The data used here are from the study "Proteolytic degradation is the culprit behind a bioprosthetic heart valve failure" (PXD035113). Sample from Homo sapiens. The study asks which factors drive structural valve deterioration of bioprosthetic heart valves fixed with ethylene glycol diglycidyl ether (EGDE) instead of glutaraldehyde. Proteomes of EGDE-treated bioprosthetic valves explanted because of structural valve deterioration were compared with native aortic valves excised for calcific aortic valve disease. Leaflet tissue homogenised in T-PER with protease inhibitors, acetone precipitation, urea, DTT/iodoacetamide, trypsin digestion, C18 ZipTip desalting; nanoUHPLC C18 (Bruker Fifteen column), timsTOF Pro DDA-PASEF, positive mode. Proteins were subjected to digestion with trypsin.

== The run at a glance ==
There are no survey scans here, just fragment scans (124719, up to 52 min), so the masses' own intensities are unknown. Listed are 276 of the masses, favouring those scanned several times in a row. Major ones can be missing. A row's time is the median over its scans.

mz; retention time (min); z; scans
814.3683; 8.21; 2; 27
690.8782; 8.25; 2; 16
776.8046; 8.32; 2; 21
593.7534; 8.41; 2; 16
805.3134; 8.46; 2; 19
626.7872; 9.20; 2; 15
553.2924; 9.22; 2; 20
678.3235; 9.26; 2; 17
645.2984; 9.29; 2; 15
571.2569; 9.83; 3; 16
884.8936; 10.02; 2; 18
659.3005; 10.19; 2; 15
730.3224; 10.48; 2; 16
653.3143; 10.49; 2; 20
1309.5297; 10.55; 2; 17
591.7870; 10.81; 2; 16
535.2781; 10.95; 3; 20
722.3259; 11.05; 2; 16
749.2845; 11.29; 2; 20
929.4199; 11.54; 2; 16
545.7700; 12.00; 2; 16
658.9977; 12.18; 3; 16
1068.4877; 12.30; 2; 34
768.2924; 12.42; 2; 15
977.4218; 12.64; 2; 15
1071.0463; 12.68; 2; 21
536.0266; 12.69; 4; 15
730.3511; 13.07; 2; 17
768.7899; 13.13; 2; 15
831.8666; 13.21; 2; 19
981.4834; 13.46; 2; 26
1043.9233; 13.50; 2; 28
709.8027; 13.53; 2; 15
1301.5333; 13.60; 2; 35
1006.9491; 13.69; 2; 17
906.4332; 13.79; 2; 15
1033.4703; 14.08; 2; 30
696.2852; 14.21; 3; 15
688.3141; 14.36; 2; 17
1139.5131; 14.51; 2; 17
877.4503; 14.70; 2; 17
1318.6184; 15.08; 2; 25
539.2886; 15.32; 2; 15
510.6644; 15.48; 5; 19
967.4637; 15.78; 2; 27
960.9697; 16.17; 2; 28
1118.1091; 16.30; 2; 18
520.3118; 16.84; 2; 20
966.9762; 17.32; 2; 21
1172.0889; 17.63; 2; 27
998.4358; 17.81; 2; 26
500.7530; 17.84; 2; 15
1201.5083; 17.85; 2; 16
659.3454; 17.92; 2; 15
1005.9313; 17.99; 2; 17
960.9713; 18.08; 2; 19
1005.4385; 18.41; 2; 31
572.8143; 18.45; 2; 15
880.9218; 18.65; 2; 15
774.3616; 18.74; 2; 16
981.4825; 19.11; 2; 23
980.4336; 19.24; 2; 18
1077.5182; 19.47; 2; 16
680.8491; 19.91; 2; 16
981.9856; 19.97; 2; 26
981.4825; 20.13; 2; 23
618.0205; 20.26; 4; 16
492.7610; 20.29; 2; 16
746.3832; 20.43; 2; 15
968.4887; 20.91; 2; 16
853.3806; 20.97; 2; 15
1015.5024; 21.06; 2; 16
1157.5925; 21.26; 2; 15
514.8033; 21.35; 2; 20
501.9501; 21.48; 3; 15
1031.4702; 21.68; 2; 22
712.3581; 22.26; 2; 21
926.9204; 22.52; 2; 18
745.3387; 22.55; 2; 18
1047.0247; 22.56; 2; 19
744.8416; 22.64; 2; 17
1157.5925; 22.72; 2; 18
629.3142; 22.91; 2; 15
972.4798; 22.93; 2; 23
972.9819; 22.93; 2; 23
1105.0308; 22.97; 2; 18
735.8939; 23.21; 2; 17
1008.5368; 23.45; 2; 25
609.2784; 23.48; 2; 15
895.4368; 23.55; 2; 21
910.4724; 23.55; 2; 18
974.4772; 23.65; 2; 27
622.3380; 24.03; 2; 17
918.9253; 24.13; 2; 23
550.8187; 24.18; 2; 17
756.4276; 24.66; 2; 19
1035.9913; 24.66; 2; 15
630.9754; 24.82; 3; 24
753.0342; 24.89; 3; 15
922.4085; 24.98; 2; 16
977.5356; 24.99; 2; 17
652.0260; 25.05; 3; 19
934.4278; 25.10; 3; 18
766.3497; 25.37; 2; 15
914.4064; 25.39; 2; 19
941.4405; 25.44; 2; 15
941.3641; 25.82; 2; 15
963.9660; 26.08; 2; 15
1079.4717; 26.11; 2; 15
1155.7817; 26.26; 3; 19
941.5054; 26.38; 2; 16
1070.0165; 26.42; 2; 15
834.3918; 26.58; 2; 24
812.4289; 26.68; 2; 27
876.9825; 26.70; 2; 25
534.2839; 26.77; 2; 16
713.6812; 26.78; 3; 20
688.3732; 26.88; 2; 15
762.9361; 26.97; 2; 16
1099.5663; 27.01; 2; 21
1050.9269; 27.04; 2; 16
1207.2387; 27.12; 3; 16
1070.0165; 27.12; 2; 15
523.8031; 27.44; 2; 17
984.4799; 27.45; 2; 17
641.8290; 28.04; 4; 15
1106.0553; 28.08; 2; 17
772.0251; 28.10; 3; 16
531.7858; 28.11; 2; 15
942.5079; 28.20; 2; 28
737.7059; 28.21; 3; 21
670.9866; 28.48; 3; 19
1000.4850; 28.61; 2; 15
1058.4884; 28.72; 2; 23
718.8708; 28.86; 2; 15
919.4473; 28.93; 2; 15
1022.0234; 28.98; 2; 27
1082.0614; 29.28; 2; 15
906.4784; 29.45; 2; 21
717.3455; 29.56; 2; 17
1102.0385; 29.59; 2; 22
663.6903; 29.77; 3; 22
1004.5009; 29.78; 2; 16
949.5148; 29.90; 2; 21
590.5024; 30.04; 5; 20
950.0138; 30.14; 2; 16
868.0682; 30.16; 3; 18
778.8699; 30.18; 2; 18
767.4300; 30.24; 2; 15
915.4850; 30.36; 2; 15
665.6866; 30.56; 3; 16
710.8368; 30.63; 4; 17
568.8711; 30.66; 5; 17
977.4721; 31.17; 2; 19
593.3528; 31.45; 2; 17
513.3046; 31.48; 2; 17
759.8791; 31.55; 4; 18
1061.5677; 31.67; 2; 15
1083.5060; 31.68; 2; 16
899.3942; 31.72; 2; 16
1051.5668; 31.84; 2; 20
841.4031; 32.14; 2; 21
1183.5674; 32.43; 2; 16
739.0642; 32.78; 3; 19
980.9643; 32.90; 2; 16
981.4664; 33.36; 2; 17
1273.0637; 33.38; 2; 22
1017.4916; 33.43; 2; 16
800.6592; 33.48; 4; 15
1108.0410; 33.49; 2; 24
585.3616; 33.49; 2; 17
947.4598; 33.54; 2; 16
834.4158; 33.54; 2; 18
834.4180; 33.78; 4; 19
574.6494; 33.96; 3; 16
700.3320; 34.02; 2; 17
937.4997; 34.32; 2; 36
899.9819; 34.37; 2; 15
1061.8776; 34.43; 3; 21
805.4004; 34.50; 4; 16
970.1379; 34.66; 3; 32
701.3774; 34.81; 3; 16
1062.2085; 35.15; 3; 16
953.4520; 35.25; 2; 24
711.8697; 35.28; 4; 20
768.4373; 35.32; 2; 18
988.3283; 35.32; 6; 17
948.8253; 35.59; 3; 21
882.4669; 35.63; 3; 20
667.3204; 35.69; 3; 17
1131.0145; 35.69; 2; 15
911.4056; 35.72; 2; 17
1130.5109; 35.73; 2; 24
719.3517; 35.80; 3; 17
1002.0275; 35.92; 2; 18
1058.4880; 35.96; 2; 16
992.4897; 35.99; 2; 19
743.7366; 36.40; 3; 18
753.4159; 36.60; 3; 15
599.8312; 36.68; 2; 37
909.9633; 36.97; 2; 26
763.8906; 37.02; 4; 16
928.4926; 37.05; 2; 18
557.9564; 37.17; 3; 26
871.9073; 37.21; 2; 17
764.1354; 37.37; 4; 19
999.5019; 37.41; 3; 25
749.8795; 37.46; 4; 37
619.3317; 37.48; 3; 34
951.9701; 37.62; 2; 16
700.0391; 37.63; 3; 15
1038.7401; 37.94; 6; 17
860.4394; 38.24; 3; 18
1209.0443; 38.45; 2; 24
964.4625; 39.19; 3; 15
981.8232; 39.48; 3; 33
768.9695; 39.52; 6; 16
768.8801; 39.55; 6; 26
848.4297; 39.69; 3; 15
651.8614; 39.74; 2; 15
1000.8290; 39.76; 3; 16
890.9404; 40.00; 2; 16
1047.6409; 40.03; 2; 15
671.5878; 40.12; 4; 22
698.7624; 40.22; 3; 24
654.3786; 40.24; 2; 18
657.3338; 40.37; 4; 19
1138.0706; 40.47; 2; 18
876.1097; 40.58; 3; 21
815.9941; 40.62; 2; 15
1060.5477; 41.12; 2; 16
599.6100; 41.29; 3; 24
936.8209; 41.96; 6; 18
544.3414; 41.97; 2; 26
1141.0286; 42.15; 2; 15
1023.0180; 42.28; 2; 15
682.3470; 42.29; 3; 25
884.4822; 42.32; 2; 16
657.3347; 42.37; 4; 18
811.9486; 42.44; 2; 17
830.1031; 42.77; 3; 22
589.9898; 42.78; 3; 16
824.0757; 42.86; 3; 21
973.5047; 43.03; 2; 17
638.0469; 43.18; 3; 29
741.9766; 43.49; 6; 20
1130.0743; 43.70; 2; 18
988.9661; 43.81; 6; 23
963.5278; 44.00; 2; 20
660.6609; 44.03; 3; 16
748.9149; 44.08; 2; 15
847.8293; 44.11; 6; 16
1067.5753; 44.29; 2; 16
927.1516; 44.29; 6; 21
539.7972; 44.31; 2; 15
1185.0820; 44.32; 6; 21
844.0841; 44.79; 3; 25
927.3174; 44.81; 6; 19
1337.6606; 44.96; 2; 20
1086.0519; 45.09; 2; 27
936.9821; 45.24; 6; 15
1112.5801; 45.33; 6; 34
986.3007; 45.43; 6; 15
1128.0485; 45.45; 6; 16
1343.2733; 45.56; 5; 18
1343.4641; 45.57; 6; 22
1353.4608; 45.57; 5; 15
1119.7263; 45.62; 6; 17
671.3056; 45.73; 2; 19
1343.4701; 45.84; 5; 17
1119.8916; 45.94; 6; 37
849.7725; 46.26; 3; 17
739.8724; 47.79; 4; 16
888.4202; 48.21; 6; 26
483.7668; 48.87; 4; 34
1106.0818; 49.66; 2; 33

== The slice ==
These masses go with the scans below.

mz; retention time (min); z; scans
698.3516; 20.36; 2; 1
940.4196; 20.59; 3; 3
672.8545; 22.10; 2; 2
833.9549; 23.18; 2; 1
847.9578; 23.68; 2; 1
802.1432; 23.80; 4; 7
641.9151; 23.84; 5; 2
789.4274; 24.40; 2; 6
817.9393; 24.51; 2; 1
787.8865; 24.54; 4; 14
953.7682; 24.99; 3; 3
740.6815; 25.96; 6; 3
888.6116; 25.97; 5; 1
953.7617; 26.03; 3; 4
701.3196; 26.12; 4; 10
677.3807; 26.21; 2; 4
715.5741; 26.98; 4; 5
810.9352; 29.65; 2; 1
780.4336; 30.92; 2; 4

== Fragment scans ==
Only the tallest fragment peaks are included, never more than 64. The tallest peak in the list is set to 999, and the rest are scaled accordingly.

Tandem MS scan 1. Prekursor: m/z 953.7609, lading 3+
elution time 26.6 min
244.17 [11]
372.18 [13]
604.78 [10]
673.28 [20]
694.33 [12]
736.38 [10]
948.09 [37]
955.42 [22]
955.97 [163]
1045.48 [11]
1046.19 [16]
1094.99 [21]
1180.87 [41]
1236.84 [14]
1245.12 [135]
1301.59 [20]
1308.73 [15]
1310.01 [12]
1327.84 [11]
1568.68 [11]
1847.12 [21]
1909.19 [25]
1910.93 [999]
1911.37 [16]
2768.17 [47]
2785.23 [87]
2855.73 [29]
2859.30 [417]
Likeliest peptide: unidentified

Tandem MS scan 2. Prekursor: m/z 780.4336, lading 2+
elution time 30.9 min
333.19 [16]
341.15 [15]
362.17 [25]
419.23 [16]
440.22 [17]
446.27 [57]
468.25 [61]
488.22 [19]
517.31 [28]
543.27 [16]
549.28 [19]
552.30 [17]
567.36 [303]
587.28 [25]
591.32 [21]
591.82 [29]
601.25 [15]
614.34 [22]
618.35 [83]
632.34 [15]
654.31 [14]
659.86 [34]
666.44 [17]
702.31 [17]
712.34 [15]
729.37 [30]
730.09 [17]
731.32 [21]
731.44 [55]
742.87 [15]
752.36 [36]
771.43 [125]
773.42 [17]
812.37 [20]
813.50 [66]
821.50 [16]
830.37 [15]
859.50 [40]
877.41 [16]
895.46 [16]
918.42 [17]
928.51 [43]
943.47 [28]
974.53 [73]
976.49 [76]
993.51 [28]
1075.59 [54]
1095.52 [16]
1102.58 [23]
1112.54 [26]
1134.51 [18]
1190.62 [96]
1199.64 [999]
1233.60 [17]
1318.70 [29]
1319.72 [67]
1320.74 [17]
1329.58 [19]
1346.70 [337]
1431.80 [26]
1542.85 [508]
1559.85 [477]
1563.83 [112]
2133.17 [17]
Likeliest peptide: QLKDFDFVPPVVR (confidence 0.99)
Peak identities: 1559.85 prec; 567.36 y(5); 771.43 prec-18^2; 1190.62 y(10); 976.49 b(8)-17; 813.50 y(7); 468.25 b(4)-17; 1075.59 y(9); 928.51 y(8); 659.86 y(11)^2; 729.37 b(6)-18; 1318.70 y(11); 993.51 b(8); 1431.80 y(12); 362.17 internal DFV; 614.34 b(5)-18; 666.44 y(6); 877.41 b(7)-17; 632.34 b(5)

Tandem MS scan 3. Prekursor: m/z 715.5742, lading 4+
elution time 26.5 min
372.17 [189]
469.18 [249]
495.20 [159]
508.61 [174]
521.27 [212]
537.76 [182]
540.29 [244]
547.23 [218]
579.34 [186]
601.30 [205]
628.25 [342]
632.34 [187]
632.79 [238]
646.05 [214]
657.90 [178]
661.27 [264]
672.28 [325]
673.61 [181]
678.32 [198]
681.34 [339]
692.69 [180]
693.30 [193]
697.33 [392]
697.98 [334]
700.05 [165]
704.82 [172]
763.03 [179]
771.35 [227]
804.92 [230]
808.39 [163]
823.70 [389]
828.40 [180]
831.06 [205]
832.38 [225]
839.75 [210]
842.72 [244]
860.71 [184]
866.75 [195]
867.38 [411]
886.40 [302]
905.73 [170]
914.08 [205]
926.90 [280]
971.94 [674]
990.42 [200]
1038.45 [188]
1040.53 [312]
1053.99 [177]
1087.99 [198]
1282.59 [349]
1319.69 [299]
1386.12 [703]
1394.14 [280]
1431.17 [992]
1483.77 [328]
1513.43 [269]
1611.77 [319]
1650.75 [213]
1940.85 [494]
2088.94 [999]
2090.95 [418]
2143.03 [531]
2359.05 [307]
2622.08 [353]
Likeliest peptide: [Carbamidomethyl]-WQEGNVFSC[Carbamidomethyl]SVMHEALHNHYTQK (confidence 0.40)
Peak identities: 2088.94 y(17); 672.28 b(5); 1040.53 y(8); 2359.05 y(20); 771.35 b(6); 521.27 y(4)-18; 372.17 b(2)

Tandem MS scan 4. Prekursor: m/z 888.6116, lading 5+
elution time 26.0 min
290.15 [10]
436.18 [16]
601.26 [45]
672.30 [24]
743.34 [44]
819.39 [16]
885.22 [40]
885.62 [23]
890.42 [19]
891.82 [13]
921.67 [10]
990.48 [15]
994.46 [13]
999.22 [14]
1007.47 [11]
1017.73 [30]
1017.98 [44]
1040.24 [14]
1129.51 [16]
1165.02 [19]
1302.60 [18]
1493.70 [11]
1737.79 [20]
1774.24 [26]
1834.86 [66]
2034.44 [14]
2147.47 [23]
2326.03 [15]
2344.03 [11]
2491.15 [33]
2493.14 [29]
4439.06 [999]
Likeliest peptide: AYHPHC[Carbamidomethyl]FTC[Carbamidomethyl]VVC[Carbamidomethyl]ARPLEGTSFIVDQANRPHC[Carbamidomethyl]VPDYHK (confidence 0.60)
Peak identities: 4439.06 prec; 1302.60 b(22)^2; 2326.03 b(20)-18; 2034.44 y(34)^2; 2344.03 b(20); 1493.70 y(12)

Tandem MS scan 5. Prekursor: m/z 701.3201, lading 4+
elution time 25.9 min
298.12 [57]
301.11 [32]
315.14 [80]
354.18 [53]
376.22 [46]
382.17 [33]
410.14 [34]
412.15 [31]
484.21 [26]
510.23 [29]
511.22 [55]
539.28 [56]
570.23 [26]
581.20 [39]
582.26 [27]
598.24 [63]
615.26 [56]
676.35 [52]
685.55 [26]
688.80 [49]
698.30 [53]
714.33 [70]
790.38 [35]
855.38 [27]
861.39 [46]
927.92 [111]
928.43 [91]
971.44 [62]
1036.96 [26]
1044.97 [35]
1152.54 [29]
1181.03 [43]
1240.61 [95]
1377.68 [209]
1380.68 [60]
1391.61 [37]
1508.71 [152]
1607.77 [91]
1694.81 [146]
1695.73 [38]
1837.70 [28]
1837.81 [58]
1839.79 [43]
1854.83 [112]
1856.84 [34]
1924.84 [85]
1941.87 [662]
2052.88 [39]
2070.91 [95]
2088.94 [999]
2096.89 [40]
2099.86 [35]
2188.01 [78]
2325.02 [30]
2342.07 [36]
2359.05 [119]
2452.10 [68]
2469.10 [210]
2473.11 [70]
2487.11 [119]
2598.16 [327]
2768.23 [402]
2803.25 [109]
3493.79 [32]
Likeliest peptide: WQEGNVFSC[Carbamidomethyl]SVMHEALHNHYTQK (confidence 0.99)
Peak identities: 2088.94 y(17); 1941.87 y(16); 2598.16 y(22)-18; 1377.68 y(11); 1508.71 y(12); 1694.81 y(14); 2359.05 y(20); 1854.83 y(15); 927.92 y(15)^2; 2070.91 y(17)-18; 1240.61 y(10); 1607.77 y(13); 1924.84 y(16)-17; 315.14 b(2); 2188.01 y(18); 714.33 b(6); 971.44 y(16)^2; 1837.81 y(15)-17; 298.12 b(2)-17; 615.26 b(5); 539.28 y(4); 676.35 y(5); 376.22 y(3); 861.39 b(7); 2342.07 y(20)-17; 790.38 y(6); 1044.97 y(17)^2; 301.11 internal EGN

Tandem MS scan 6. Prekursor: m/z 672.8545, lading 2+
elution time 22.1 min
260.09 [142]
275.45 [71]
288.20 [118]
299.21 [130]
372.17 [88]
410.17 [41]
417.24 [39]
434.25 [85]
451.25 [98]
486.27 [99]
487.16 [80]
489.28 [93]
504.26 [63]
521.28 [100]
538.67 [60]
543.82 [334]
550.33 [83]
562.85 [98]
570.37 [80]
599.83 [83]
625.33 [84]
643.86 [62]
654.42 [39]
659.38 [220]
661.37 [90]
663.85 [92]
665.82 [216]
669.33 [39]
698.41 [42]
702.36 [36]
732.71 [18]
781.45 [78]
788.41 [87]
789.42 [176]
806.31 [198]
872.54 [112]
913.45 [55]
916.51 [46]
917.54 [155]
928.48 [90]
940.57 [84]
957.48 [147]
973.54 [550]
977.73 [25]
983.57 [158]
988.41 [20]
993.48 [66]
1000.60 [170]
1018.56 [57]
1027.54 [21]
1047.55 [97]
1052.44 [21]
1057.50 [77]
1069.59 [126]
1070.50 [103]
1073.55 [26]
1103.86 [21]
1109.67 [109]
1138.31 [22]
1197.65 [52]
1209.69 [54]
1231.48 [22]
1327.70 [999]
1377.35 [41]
Likeliest peptide: EEIGKELEELR (confidence 0.99)
Peak identities: 973.54 y(8); 543.82 y(9)^2; 659.38 y(5); 299.21 internal IGK; 1069.59 y(9)-17; 288.20 y(2); 663.85 prec-18^2; 928.48 b(8); 372.17 b(3); 788.41 y(6); 599.83 y(10)-17^2; 1057.50 b(9); 1197.65 y(10)-18; 916.51 y(7); 417.24 y(3)

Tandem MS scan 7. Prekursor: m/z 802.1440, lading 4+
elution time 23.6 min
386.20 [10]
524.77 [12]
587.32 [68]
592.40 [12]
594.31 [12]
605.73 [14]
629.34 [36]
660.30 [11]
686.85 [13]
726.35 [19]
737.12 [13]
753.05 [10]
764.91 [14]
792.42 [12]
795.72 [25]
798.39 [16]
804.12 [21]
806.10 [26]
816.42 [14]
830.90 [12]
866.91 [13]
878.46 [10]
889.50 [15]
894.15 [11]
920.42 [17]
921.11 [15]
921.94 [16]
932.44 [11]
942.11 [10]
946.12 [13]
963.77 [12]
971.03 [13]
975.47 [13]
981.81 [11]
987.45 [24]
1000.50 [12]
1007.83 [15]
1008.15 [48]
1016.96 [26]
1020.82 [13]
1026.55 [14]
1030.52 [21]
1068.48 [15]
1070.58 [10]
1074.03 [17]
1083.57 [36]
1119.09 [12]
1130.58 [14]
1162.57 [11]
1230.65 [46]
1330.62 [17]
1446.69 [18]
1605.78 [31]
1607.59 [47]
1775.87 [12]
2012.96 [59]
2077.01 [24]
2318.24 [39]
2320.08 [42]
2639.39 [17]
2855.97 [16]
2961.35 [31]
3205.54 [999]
Likeliest peptide: GKWERPFEVKDTEEED[Carbamidomethyl]FHVDQVTTVK (confidence 0.10); alternatively GKWERPFEVKDTE[Carbamidomethyl]EEDFHVDQVTTVK (confidence 0.10); alternatively GKWERPFEVKDTEE[Carbamidomethyl]EDFHVDQVTTVK (confidence 0.10); alternatively GKWERPFEVKDTEEE[Carbamidomethyl]DFHVDQVTTVK (confidence 0.10)
These differ only in where the modification sits.
Peak identities, assuming the first: 3205.54 prec; 587.32 y(10)^2; 629.34 b(10)^2; 1016.96 b(16)^2; 2077.01 y(17); 987.45 b(24)^3; 1030.52 b(8); 921.94 b(15)-18^2; 889.50 y(8); 1026.55 y(9); 866.91 y(14)^2; 686.85 b(11)^2

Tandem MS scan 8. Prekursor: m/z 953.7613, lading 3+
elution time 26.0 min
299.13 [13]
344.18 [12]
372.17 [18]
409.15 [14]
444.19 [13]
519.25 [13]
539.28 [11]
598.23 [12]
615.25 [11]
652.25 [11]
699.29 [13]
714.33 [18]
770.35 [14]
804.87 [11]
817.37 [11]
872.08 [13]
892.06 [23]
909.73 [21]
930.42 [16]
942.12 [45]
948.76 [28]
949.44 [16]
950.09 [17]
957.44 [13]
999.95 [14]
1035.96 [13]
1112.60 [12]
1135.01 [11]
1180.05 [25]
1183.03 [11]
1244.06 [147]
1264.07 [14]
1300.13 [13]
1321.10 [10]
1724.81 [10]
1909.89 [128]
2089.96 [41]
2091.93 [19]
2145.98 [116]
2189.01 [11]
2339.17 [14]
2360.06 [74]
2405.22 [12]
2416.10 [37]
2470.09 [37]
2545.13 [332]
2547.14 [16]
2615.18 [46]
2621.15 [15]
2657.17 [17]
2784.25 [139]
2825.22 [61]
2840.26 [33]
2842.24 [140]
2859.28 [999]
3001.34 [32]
Likeliest peptide: WQEGNVFSC[Carbamidomethyl]SVMHEALH[Carbamidomethyl]NHYTQK (confidence 0.10); alternatively WQEGNVFSC[Carbamidomethyl]SVMHEALHNH[Carbamidomethyl]YTQK (confidence 0.10); alternatively WQEGNVFSC[Carbamidomethyl]SVMH[Carbamidomethyl]EALHNHYTQK (confidence 0.10); alternatively WQEGNVFSC[Carbamidomethyl]SVM[Carbamidomethyl]HEALHNHYTQK (confidence 0.05)
These differ only in where the modification sits.
Peak identities, assuming the first: 2859.28 prec; 2545.13 y(21); 2145.98 y(17); 2416.10 y(20); 1180.05 y(19)^2; 714.33 b(6); 930.42 b(8)-18; 999.95 y(16)^2; 1264.07 y(21)-18^2; 444.19 b(3); 598.23 b(5)-17; 539.28 y(4); 615.25 b(5)

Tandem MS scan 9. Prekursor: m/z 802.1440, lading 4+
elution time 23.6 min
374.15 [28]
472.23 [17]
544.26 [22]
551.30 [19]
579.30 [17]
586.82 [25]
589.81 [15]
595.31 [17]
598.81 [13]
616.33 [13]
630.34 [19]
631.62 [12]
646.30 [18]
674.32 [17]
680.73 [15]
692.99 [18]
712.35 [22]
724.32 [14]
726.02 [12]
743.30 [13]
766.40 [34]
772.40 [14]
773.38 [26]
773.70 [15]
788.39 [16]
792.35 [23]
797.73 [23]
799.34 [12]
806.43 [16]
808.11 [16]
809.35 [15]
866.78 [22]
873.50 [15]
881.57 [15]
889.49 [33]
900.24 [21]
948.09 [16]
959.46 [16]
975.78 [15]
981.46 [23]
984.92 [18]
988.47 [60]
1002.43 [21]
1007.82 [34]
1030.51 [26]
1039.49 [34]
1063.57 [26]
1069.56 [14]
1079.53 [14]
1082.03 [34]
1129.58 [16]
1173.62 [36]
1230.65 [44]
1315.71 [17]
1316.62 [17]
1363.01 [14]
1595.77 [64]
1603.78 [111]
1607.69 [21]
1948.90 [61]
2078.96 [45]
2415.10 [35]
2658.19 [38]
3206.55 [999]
Likeliest peptide: GKWERPFEVKDTEEEDFH[Carbamidomethyl]VDQVTTVK (confidence 0.15); alternatively GKWERPFEVKDTEE[Carbamidomethyl]EDFHVDQVTTVK (confidence 0.05); alternatively GKWERPFEVKDTEEE[Carbamidomethyl]DFHVDQVTTVK (confidence 0.05)
These differ only in where the modification sits.
Peak identities, assuming the first: 1603.78 y(13); 1948.90 y(16); 988.47 b(16)^2; 1230.65 y(10); 889.49 y(8); 1030.51 b(8); 692.99 y(17)^3; 1129.58 b(9); 1079.53 y(18)-18^2; 726.02 y(18)^3

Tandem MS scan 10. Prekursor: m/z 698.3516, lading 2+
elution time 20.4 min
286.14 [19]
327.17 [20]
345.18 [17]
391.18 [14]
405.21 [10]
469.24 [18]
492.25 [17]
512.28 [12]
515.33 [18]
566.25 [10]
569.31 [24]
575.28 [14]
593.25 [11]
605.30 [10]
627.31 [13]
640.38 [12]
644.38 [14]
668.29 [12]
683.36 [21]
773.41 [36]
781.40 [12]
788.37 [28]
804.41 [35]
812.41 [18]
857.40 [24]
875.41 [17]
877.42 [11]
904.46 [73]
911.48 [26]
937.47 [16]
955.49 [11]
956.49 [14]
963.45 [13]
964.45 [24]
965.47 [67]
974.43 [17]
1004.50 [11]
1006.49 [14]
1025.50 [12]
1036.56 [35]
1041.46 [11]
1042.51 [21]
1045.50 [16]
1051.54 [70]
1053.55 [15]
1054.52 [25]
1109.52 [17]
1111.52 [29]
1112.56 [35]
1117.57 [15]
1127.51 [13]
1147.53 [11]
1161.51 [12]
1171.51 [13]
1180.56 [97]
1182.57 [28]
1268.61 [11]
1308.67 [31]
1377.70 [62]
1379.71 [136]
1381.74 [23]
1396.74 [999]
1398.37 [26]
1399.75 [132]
Likeliest peptide: SKEFMEEVIQR (confidence 0.90)
Peak identities: 1180.56 y(9); 904.46 y(7); 1051.54 y(8); 773.41 y(6); 1308.67 y(10); 327.17 b(3)-18; 515.33 y(4); 345.18 b(3); 492.25 b(4); 644.38 y(5)

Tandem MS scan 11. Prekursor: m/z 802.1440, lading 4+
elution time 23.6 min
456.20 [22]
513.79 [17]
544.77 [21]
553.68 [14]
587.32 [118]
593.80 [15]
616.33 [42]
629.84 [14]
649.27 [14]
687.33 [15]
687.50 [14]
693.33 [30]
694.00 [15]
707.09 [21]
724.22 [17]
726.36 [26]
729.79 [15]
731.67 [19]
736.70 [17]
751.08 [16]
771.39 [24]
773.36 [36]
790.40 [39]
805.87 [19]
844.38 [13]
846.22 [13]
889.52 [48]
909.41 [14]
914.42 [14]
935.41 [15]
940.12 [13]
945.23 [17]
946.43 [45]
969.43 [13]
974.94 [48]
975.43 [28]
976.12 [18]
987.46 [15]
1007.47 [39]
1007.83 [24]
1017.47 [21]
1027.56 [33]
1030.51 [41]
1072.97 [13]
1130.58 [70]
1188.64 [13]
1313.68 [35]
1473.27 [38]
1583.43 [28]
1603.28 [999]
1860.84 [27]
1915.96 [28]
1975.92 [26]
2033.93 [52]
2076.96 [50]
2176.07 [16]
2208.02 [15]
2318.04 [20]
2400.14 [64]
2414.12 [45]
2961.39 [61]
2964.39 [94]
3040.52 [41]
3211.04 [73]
Likeliest peptide: not identified

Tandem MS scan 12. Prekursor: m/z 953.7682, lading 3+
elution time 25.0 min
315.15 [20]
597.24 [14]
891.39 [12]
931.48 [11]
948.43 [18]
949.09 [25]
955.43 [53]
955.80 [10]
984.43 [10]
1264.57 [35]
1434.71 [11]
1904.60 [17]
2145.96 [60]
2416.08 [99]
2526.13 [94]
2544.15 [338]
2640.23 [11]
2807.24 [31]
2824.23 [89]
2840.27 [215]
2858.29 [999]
Likeliest peptide: WQEGNVFSC[Carbamidomethyl]SVMHEALHNH[Carbamidomethyl]YTQK (confidence 0.10); alternatively WQEGNVFSC[Carbamidomethyl]SVMHEALH[Carbamidomethyl]NHYTQK (confidence 0.10); alternatively WQEGNVFSC[Carbamidomethyl]SVMH[Carbamidomethyl]EALHNHYTQK (confidence 0.10)
These differ only in where the modification sits.
Peak identities, assuming the first: 2416.08 y(20); 2145.96 y(17); 1264.57 y(21)-17^2; 315.15 b(2); 948.43 b(8); 597.24 b(5)-18; 1434.71 y(11)

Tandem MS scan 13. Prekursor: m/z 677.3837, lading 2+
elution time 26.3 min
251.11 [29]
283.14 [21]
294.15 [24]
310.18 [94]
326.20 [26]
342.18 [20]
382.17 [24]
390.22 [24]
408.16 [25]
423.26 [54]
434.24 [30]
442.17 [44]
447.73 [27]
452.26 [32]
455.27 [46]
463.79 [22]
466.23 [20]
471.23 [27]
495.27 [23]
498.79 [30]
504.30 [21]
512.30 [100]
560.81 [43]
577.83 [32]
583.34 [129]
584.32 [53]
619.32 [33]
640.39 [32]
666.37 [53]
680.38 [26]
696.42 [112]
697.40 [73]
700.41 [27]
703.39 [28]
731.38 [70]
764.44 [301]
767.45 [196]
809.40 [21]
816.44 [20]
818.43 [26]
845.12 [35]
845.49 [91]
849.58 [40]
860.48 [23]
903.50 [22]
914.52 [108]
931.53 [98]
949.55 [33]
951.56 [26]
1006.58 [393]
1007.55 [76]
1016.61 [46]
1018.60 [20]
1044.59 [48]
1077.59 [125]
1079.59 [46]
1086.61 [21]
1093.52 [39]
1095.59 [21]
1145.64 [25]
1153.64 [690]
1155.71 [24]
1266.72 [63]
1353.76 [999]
Likeliest peptide: SLFGGKPMIIYK (confidence 0.99)
Peak identities: 1353.76 prec; 1153.64 y(10); 1006.58 y(9); 764.44 y(6); 310.18 y(2); 1266.72 y(11); 423.26 y(3); 1044.59 b(10); 455.27 internal PMII; 949.55 y(8); 818.43 b(8); 390.22 internal FGGK; 495.27 y(9)-17^2; 342.18 internal PMI

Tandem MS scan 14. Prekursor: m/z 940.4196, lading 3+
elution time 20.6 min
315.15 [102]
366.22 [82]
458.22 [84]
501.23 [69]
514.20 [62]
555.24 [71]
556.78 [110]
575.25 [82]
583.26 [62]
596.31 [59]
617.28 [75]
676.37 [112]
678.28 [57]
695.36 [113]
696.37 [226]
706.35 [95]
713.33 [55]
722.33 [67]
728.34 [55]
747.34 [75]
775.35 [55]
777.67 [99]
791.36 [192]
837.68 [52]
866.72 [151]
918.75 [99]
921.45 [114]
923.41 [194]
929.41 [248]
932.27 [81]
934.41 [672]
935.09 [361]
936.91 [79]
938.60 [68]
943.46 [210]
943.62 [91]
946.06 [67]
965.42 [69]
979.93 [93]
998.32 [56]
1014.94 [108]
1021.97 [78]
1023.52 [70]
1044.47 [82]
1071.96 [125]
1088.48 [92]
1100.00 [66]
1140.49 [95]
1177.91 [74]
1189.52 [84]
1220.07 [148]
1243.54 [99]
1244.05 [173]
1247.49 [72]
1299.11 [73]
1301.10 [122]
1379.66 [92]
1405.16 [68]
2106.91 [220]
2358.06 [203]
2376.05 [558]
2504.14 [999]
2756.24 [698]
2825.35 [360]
Likeliest peptide: no peptide assigned

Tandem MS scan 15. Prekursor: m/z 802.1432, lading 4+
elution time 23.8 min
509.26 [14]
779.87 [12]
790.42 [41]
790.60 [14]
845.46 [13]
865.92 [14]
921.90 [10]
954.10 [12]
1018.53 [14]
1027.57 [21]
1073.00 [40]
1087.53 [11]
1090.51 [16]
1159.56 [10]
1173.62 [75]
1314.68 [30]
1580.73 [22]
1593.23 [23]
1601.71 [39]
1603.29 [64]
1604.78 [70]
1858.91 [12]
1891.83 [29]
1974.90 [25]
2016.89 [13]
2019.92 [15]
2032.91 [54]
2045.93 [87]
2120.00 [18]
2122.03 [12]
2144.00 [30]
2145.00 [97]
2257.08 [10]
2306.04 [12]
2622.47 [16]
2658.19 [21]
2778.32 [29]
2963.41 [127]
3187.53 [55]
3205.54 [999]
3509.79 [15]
Likeliest peptide: [Carbamidomethyl]-GKWERPFEVKDTEEEDFHVDQVTTVK (confidence 0.20); alternatively GK[Carbamidomethyl]WERPFEVKDTEEEDFHVDQVTTVK (confidence 0.10)
These differ only in where the modification sits.
Peak identities, assuming the first: 3205.54 prec; 2963.41 y(24); 1173.62 y(10); 2032.91 b(16); 790.42 y(7); 1314.68 b(10); 1891.83 y(16); 1090.51 b(17)^2; 2019.92 y(17); 1087.53 b(8)

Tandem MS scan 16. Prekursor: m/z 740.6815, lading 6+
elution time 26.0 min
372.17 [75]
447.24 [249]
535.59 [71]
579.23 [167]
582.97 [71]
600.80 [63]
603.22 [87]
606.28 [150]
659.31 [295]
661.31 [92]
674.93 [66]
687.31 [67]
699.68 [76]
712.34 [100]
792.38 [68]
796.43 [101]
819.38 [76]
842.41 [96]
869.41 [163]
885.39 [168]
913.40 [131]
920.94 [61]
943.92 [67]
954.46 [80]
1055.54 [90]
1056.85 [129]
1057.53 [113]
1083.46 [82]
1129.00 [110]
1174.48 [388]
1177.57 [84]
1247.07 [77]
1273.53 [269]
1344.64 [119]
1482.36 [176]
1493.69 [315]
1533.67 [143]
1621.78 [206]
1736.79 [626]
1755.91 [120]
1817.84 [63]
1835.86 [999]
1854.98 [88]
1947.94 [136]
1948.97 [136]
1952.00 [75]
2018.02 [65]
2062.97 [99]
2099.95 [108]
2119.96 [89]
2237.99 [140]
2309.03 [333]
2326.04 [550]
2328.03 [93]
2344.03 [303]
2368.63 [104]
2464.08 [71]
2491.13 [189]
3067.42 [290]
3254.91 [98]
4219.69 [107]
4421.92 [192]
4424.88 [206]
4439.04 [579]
Likeliest peptide: AYHPHC[Carbamidomethyl]FTC[Carbamidomethyl]VVC[Carbamidomethyl]ARPLEGTSFIVDQANRPHC[Carbamidomethyl]VPDYHK (confidence 0.90)
Peak identities: 1835.86 y(15); 1736.79 y(14); 4439.04 prec; 2326.04 b(20)-18; 1493.69 y(12); 2344.03 b(20); 659.31 y(5); 3067.42 y(26); 1273.53 b(10); 447.24 y(3); 1621.78 y(13); 2491.13 b(21); 606.28 b(5); 1948.97 y(16); 1129.00 b(19)^2; 372.17 b(3); 1817.84 y(15)-18

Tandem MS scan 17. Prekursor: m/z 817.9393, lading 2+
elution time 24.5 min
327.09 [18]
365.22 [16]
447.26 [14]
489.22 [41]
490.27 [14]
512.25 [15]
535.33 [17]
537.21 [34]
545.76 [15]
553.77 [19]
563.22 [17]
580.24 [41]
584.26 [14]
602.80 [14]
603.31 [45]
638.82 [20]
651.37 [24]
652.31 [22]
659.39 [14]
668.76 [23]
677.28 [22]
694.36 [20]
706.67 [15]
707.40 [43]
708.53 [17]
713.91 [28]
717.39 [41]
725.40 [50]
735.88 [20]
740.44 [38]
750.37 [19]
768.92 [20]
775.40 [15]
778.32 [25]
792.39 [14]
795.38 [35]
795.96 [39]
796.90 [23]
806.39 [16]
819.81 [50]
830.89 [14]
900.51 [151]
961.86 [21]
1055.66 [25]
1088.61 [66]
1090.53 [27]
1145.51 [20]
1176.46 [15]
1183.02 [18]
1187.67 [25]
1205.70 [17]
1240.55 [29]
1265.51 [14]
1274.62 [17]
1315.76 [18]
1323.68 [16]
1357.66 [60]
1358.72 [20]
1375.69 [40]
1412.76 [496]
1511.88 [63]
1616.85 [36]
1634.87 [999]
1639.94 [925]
Likeliest peptide: [Carbamidomethyl]-AGPHC[Carbamidomethyl]PTAQLIATLK (confidence 0.15); alternatively AGPH[Carbamidomethyl]C[Carbamidomethyl]PTAQLIATLK (confidence 0.10)
These differ only in where the modification sits.
Peak identities, assuming the first: 1634.87 prec; 1357.66 b(13)-18; 725.40 y(13)^2; 489.22 b(9)^2; 580.24 b(5); 1375.69 b(13); 1090.53 b(10); 1055.66 y(10); 778.32 b(7); 677.28 b(6); 735.88 b(14)-18^2; 1274.62 b(12); 545.76 b(10)^2

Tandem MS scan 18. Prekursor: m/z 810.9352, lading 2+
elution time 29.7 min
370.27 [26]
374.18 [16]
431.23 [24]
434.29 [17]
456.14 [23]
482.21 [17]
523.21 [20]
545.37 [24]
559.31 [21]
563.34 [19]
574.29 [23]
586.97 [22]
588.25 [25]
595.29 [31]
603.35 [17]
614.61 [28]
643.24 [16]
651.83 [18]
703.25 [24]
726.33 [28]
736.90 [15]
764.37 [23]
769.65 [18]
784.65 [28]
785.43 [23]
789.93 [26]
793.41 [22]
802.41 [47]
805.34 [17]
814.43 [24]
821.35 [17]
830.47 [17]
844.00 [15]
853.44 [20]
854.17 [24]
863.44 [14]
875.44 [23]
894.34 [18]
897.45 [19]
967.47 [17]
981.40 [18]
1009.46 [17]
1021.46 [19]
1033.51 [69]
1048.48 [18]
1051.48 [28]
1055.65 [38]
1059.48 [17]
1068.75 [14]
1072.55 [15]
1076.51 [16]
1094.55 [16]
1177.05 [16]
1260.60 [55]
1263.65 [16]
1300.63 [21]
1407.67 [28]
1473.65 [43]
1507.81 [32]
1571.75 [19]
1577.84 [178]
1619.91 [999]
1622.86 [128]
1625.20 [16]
Likeliest peptide: no reliable match

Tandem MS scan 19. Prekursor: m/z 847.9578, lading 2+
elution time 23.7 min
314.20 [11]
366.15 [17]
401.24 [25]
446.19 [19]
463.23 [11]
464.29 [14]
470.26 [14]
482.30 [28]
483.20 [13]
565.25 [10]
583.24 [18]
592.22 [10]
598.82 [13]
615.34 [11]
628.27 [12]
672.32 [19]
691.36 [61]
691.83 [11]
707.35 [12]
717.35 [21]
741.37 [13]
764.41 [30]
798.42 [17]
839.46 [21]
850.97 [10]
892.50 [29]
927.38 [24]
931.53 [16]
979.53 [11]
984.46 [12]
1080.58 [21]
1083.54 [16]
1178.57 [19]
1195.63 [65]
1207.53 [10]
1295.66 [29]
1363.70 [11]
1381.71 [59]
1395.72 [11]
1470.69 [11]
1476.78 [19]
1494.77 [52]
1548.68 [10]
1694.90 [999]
Likeliest peptide: VTISVDTSKNQFS[Formyl]LK (confidence 0.65); alternatively VTISVDTSK[Formyl]NQFSLK (confidence 0.15)
These differ only in where the modification sits.
Peak identities, assuming the first: 1694.90 prec; 1195.63 y(10); 691.36 y(12)^2; 1381.71 y(12); 1494.77 y(13); 764.41 y(6); 892.50 y(7); 482.30 b(5)-18; 401.24 b(4); 839.46 prec-17^2; 1080.58 y(9); 1476.78 y(13)-18; 1178.57 y(10)-17; 798.42 y(14)^2; 931.53 b(9); 1363.70 y(12)-18; 615.34 b(6); 314.20 b(3); 979.53 y(8)

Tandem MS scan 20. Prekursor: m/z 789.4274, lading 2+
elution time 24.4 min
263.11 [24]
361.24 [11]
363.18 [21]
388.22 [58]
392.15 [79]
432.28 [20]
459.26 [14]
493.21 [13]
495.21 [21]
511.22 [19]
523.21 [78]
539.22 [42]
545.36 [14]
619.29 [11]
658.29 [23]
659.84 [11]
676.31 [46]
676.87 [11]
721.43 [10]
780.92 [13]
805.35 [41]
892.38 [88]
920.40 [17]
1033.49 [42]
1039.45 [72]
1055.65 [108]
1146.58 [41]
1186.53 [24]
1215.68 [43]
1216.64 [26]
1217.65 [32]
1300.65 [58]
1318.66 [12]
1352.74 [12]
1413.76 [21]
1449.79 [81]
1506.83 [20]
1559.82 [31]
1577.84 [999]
Likeliest peptide: AGPHC[Carbamidomethyl]PTAQLIATLK (confidence 0.99)
Peak identities: 1577.84 prec; 1055.65 y(10); 1449.79 y(13); 523.21 b(5); 1300.65 b(13)-18; 1215.68 y(11); 1033.49 b(10); 1146.58 b(11); 363.18 b(4); 495.21 a(5); 432.28 y(4); 1506.83 y(14); 920.40 b(9); 545.36 y(5); 780.92 prec-17^2; 1352.74 y(12); 1318.66 b(13); 659.84 b(13)^2; 676.87 y(12)^2; 361.24 y(3)

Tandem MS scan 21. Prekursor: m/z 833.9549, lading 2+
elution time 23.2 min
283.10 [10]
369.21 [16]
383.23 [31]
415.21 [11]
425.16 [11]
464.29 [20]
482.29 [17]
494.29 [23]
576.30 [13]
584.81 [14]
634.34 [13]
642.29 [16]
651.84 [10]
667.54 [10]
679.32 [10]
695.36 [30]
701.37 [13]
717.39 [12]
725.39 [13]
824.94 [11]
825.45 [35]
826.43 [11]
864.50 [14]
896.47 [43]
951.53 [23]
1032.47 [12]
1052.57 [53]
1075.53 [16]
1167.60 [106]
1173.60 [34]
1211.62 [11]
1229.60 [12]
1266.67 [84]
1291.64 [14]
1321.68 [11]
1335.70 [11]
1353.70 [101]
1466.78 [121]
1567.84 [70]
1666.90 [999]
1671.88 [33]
Likeliest peptide: VTISVDTSKNQFSLK (confidence 0.99)
Peak identities: 1666.90 prec; 1466.78 y(13); 1167.60 y(10); 1353.70 y(12); 1266.67 y(11); 1567.84 y(14); 1052.57 y(9); 825.45 prec-17^2; 1173.60 b(11); 383.23 b(4)-18; 695.36 b(13)-18^2; 951.53 y(8); 494.29 y(4); 864.50 y(7); 725.39 y(13)-17^2; 824.94 prec-18^2; 1335.70 y(12)-18; 651.84 b(12)-18^2

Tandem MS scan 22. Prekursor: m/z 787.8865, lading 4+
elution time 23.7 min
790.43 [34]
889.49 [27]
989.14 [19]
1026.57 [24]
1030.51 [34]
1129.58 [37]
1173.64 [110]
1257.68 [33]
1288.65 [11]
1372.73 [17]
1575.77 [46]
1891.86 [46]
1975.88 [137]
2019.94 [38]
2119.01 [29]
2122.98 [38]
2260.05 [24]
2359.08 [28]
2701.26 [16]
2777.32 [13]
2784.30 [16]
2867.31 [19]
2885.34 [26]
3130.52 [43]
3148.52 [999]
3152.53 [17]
Likeliest peptide: GKWERPFEVKDTEEEDFHVDQVTTVK (confidence 0.90)
Peak identities: 3148.52 prec; 1975.88 b(16); 1173.64 y(10); 1891.86 y(16); 2122.98 b(17); 2019.94 y(17); 1129.58 b(9); 1030.51 b(8); 790.43 y(7); 1257.68 b(10); 2119.01 y(18); 2359.08 b(19); 889.49 y(8); 2885.34 b(24)-18; 2260.05 b(18); 1026.57 y(9); 1372.73 b(11); 2701.26 b(22); 2784.30 b(23)-18; 2777.32 y(23); 1288.65 y(11)

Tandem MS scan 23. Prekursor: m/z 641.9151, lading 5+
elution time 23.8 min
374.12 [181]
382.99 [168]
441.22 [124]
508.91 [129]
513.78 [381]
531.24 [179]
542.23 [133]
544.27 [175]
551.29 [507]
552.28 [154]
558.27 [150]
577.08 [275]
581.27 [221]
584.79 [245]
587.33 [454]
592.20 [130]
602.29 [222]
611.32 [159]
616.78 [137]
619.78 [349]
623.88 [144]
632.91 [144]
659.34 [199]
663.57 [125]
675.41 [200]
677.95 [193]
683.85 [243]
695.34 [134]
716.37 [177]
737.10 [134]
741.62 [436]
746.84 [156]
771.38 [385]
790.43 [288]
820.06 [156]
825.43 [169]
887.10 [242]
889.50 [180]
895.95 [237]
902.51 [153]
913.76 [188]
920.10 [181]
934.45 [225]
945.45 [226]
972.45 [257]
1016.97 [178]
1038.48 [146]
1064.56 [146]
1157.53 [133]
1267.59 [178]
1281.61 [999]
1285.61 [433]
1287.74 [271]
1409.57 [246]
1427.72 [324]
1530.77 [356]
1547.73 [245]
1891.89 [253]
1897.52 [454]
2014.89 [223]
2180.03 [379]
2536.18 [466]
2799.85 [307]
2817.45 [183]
Likeliest peptide: [Carbamidomethyl]-GKWERPFEVKDTEEEDFHVDQVTTVK (confidence 0.20); alternatively GK[Carbamidomethyl]WERPFEVKDTEEEDFHVDQVTTVK (confidence 0.10); alternatively GKWE[Carbamidomethyl]RPFEVKDTEEEDFHVDQVTTVK (confidence 0.05)
These differ only in where the modification sits.
Peak identities, assuming the first: 587.33 y(10)^2; 513.78 y(9)^2; 2180.03 b(17); 1530.77 b(12); 790.43 y(7); 1891.89 y(16); 584.79 b(9)-18^2; 2014.89 b(16)-18; 675.41 y(6); 920.10 b(22)^3; 374.12 internal EED; 889.50 y(8); 1016.97 b(16)^2; 716.37 internal PFEVKD; 544.27 b(8)^2; 558.27 b(4)

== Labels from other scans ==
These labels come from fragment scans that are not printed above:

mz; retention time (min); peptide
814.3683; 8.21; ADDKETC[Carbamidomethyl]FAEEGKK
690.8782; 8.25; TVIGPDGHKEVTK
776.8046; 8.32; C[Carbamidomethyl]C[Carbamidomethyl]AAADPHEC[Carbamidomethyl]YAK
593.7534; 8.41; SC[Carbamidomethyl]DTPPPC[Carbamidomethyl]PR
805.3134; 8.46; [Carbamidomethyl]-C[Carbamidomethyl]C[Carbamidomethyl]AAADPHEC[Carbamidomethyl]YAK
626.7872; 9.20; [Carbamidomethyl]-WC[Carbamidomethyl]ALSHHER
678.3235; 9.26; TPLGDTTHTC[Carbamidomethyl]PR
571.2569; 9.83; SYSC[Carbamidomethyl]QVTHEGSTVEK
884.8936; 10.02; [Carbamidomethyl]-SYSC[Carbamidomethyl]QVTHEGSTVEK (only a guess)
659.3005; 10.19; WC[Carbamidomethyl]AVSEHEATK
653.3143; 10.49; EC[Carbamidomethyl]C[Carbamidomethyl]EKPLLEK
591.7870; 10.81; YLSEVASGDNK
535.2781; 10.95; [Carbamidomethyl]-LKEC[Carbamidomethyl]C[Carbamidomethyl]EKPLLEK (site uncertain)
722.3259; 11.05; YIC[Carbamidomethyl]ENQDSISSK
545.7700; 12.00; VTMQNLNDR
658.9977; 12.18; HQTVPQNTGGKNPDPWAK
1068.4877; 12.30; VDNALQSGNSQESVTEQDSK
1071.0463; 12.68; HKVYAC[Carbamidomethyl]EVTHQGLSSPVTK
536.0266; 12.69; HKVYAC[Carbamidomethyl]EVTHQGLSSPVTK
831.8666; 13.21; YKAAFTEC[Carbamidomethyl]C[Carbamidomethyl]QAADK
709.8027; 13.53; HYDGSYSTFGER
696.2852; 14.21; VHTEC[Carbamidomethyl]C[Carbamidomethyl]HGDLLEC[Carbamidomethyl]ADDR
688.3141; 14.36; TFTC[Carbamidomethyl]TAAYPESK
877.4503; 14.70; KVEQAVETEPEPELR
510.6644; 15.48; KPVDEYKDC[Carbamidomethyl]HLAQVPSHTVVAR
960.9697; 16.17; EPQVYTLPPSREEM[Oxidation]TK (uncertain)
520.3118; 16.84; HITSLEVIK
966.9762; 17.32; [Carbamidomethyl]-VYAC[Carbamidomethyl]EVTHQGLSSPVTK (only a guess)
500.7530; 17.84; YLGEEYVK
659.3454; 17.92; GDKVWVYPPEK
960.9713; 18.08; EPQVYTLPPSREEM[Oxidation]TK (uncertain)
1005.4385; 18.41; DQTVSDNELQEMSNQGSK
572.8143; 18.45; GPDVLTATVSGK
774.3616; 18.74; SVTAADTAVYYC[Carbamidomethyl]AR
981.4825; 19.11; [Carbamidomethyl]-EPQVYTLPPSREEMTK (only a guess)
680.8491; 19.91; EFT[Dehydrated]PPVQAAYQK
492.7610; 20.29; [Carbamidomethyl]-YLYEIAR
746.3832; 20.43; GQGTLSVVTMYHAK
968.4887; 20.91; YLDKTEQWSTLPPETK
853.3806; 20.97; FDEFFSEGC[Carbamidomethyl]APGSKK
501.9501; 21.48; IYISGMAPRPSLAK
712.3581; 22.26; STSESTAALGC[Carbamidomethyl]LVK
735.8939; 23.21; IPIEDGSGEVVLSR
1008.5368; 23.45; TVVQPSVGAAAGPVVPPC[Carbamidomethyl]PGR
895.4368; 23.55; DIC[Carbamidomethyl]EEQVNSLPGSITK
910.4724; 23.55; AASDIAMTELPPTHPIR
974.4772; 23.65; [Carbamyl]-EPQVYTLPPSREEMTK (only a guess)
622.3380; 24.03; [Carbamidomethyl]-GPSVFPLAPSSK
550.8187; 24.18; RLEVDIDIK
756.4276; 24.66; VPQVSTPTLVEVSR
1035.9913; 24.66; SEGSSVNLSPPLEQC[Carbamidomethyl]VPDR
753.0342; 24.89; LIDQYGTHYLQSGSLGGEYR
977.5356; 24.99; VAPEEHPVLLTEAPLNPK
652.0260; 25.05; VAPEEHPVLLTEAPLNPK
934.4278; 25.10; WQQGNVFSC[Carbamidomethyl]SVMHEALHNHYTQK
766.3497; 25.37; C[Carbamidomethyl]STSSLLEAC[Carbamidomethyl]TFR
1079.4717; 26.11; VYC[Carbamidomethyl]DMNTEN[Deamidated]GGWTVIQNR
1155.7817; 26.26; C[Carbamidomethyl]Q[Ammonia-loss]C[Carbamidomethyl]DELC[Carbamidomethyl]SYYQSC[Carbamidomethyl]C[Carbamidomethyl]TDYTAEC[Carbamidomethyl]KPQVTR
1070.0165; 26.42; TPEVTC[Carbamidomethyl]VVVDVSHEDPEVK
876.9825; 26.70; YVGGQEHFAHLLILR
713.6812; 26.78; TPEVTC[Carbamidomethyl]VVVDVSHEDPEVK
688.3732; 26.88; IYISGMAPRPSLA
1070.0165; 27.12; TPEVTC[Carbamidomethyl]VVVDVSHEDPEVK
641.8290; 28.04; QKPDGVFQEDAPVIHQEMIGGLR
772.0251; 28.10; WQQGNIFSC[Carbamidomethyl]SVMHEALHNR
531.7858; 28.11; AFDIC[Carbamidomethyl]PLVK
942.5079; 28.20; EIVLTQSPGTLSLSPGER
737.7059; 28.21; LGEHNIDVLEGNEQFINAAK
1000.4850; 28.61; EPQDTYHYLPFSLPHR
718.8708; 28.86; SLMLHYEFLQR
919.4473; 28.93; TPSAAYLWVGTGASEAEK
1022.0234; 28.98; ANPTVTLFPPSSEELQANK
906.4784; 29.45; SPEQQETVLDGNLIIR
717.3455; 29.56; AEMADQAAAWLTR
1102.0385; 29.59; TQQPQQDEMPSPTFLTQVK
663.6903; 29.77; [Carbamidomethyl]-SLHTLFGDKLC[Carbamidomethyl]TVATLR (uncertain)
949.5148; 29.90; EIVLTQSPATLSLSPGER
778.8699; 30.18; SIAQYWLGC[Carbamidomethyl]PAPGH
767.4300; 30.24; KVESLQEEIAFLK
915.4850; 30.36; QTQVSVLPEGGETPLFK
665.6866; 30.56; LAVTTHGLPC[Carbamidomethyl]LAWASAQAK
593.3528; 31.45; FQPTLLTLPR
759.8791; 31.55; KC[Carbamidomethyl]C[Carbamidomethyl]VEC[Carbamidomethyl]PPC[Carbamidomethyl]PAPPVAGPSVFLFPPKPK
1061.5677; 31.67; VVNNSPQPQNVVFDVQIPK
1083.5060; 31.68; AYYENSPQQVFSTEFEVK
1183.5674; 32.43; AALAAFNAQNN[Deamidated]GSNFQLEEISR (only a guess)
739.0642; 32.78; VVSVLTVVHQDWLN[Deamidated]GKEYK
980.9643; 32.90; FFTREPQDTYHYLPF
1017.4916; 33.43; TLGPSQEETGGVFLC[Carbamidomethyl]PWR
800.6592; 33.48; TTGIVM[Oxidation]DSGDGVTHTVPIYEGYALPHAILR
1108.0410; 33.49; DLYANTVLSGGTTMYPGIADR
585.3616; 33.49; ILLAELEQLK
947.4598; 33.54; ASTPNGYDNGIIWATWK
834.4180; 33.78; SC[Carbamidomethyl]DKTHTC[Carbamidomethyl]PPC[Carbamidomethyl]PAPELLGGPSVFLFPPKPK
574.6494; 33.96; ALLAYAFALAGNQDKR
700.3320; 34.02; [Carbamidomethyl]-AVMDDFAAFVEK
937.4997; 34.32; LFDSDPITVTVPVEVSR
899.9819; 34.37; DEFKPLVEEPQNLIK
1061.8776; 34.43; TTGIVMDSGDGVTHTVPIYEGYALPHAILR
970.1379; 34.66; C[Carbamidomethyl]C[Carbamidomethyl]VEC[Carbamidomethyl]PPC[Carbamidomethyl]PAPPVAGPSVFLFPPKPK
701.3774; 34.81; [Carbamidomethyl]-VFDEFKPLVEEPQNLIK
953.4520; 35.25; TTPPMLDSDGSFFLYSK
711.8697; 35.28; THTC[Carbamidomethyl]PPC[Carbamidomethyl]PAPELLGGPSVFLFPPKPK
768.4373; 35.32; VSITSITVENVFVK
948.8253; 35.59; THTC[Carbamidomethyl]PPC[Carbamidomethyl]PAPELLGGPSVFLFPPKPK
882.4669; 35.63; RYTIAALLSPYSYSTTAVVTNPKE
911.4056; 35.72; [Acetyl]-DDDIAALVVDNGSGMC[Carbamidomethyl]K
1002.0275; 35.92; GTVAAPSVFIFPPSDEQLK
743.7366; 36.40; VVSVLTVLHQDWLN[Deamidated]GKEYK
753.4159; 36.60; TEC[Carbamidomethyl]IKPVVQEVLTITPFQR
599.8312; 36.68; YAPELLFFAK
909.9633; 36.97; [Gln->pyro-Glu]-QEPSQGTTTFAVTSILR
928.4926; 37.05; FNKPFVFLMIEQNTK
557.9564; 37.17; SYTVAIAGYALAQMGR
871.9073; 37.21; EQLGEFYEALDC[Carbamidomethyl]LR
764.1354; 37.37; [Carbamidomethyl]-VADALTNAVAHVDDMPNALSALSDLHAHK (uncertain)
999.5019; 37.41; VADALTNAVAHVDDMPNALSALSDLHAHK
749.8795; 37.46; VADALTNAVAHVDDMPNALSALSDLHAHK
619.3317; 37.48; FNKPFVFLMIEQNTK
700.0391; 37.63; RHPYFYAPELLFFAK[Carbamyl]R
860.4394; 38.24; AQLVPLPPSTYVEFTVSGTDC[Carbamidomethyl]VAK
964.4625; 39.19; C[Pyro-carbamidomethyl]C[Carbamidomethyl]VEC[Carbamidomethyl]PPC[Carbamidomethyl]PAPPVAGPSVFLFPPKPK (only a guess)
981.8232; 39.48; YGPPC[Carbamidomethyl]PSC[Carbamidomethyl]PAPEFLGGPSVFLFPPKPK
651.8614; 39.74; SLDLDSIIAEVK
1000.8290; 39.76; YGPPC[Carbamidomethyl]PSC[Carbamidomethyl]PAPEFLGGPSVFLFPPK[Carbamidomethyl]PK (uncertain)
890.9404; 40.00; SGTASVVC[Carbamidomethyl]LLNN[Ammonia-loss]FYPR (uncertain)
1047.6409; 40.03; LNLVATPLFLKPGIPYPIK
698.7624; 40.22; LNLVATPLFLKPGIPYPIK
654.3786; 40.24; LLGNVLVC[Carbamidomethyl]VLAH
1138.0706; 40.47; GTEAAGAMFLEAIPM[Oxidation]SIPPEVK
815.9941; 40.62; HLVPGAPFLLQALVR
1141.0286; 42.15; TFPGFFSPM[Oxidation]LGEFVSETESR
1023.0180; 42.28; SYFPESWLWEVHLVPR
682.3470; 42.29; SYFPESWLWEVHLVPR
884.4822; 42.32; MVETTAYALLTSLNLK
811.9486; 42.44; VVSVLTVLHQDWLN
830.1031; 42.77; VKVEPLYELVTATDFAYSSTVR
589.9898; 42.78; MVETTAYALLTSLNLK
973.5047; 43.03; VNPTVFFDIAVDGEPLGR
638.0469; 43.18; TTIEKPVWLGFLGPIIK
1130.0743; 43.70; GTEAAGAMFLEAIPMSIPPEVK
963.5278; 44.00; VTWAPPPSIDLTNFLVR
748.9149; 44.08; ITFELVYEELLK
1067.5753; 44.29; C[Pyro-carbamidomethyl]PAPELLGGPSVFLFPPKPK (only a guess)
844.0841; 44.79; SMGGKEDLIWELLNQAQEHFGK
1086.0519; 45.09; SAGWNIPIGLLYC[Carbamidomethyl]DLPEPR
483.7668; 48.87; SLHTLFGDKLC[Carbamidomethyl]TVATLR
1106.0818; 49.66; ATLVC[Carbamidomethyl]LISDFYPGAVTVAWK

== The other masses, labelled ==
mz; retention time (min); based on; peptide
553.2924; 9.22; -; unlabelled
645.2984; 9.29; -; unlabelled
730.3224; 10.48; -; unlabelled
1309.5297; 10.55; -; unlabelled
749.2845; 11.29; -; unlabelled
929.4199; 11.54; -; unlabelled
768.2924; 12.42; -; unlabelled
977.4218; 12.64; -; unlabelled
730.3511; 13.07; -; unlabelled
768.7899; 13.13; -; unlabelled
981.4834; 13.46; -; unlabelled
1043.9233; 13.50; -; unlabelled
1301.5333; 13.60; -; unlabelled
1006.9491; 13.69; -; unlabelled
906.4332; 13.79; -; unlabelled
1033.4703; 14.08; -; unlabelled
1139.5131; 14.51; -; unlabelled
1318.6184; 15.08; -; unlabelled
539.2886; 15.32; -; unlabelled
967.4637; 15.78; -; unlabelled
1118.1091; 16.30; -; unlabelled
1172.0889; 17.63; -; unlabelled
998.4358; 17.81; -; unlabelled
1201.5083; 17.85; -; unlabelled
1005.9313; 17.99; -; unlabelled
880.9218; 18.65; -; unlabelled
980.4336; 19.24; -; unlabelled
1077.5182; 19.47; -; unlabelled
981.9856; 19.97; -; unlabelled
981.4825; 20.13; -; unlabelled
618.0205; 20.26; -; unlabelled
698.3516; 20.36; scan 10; SKEFMEEVIQR
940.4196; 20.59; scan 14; unlabelled
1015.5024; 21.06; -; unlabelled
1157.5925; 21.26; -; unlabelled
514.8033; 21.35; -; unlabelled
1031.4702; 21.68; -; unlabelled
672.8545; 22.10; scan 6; EEIGKELEELR
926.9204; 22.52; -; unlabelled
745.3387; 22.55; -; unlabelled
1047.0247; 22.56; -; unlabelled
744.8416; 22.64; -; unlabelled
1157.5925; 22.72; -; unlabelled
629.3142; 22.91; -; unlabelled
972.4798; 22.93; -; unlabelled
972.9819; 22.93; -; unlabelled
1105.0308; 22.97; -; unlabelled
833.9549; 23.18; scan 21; VTISVDTSKNQFSLK
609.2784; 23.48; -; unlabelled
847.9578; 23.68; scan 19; VTISVDTSKNQFS[Formyl]LK (uncertain)
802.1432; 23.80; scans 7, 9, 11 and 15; [Carbamidomethyl]-GKWERPFEVKDTEEEDFHVDQVTTVK (only a guess)
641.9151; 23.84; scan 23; [Carbamidomethyl]-GKWERPFEVKDTEEEDFHVDQVTTVK (only a guess)
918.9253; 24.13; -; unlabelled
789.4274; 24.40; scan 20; AGPHC[Carbamidomethyl]PTAQLIATLK
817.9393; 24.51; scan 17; [Carbamidomethyl]-AGPHC[Carbamidomethyl]PTAQLIATLK (only a guess)
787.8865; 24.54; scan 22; GKWERPFEVKDTEEEDFHVDQVTTVK
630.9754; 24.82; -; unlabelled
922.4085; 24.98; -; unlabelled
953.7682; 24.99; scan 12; WQEGNVFSC[Carbamidomethyl]SVMHEALHNH[Carbamidomethyl]YTQK (only a guess)
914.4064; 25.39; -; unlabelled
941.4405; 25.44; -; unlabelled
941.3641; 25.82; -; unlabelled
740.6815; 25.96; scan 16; AYHPHC[Carbamidomethyl]FTC[Carbamidomethyl]VVC[Carbamidomethyl]ARPLEGTSFIVDQANRPHC[Carbamidomethyl]VPDYHK
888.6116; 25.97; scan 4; AYHPHC[Carbamidomethyl]FTC[Carbamidomethyl]VVC[Carbamidomethyl]ARPLEGTSFIVDQANRPHC[Carbamidomethyl]VPDYHK (uncertain)
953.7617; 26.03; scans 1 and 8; WQEGNVFSC[Carbamidomethyl]SVMHEALH[Carbamidomethyl]NHYTQK (only a guess)
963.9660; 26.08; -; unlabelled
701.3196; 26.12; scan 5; WQEGNVFSC[Carbamidomethyl]SVMHEALHNHYTQK
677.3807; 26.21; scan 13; SLFGGKPMIIYK
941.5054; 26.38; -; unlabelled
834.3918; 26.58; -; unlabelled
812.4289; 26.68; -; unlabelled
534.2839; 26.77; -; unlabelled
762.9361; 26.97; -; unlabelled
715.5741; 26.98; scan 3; [Carbamidomethyl]-WQEGNVFSC[Carbamidomethyl]SVMHEALHNHYTQK (only a guess)
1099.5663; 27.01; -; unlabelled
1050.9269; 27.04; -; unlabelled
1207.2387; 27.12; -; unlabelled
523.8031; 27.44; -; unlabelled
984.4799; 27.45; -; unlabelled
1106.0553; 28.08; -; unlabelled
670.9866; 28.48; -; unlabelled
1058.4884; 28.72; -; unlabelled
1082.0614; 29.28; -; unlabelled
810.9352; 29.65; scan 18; unlabelled
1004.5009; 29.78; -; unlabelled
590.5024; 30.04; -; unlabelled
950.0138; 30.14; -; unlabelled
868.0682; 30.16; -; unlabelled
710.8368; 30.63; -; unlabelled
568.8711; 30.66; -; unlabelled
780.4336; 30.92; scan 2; QLKDFDFVPPVVR
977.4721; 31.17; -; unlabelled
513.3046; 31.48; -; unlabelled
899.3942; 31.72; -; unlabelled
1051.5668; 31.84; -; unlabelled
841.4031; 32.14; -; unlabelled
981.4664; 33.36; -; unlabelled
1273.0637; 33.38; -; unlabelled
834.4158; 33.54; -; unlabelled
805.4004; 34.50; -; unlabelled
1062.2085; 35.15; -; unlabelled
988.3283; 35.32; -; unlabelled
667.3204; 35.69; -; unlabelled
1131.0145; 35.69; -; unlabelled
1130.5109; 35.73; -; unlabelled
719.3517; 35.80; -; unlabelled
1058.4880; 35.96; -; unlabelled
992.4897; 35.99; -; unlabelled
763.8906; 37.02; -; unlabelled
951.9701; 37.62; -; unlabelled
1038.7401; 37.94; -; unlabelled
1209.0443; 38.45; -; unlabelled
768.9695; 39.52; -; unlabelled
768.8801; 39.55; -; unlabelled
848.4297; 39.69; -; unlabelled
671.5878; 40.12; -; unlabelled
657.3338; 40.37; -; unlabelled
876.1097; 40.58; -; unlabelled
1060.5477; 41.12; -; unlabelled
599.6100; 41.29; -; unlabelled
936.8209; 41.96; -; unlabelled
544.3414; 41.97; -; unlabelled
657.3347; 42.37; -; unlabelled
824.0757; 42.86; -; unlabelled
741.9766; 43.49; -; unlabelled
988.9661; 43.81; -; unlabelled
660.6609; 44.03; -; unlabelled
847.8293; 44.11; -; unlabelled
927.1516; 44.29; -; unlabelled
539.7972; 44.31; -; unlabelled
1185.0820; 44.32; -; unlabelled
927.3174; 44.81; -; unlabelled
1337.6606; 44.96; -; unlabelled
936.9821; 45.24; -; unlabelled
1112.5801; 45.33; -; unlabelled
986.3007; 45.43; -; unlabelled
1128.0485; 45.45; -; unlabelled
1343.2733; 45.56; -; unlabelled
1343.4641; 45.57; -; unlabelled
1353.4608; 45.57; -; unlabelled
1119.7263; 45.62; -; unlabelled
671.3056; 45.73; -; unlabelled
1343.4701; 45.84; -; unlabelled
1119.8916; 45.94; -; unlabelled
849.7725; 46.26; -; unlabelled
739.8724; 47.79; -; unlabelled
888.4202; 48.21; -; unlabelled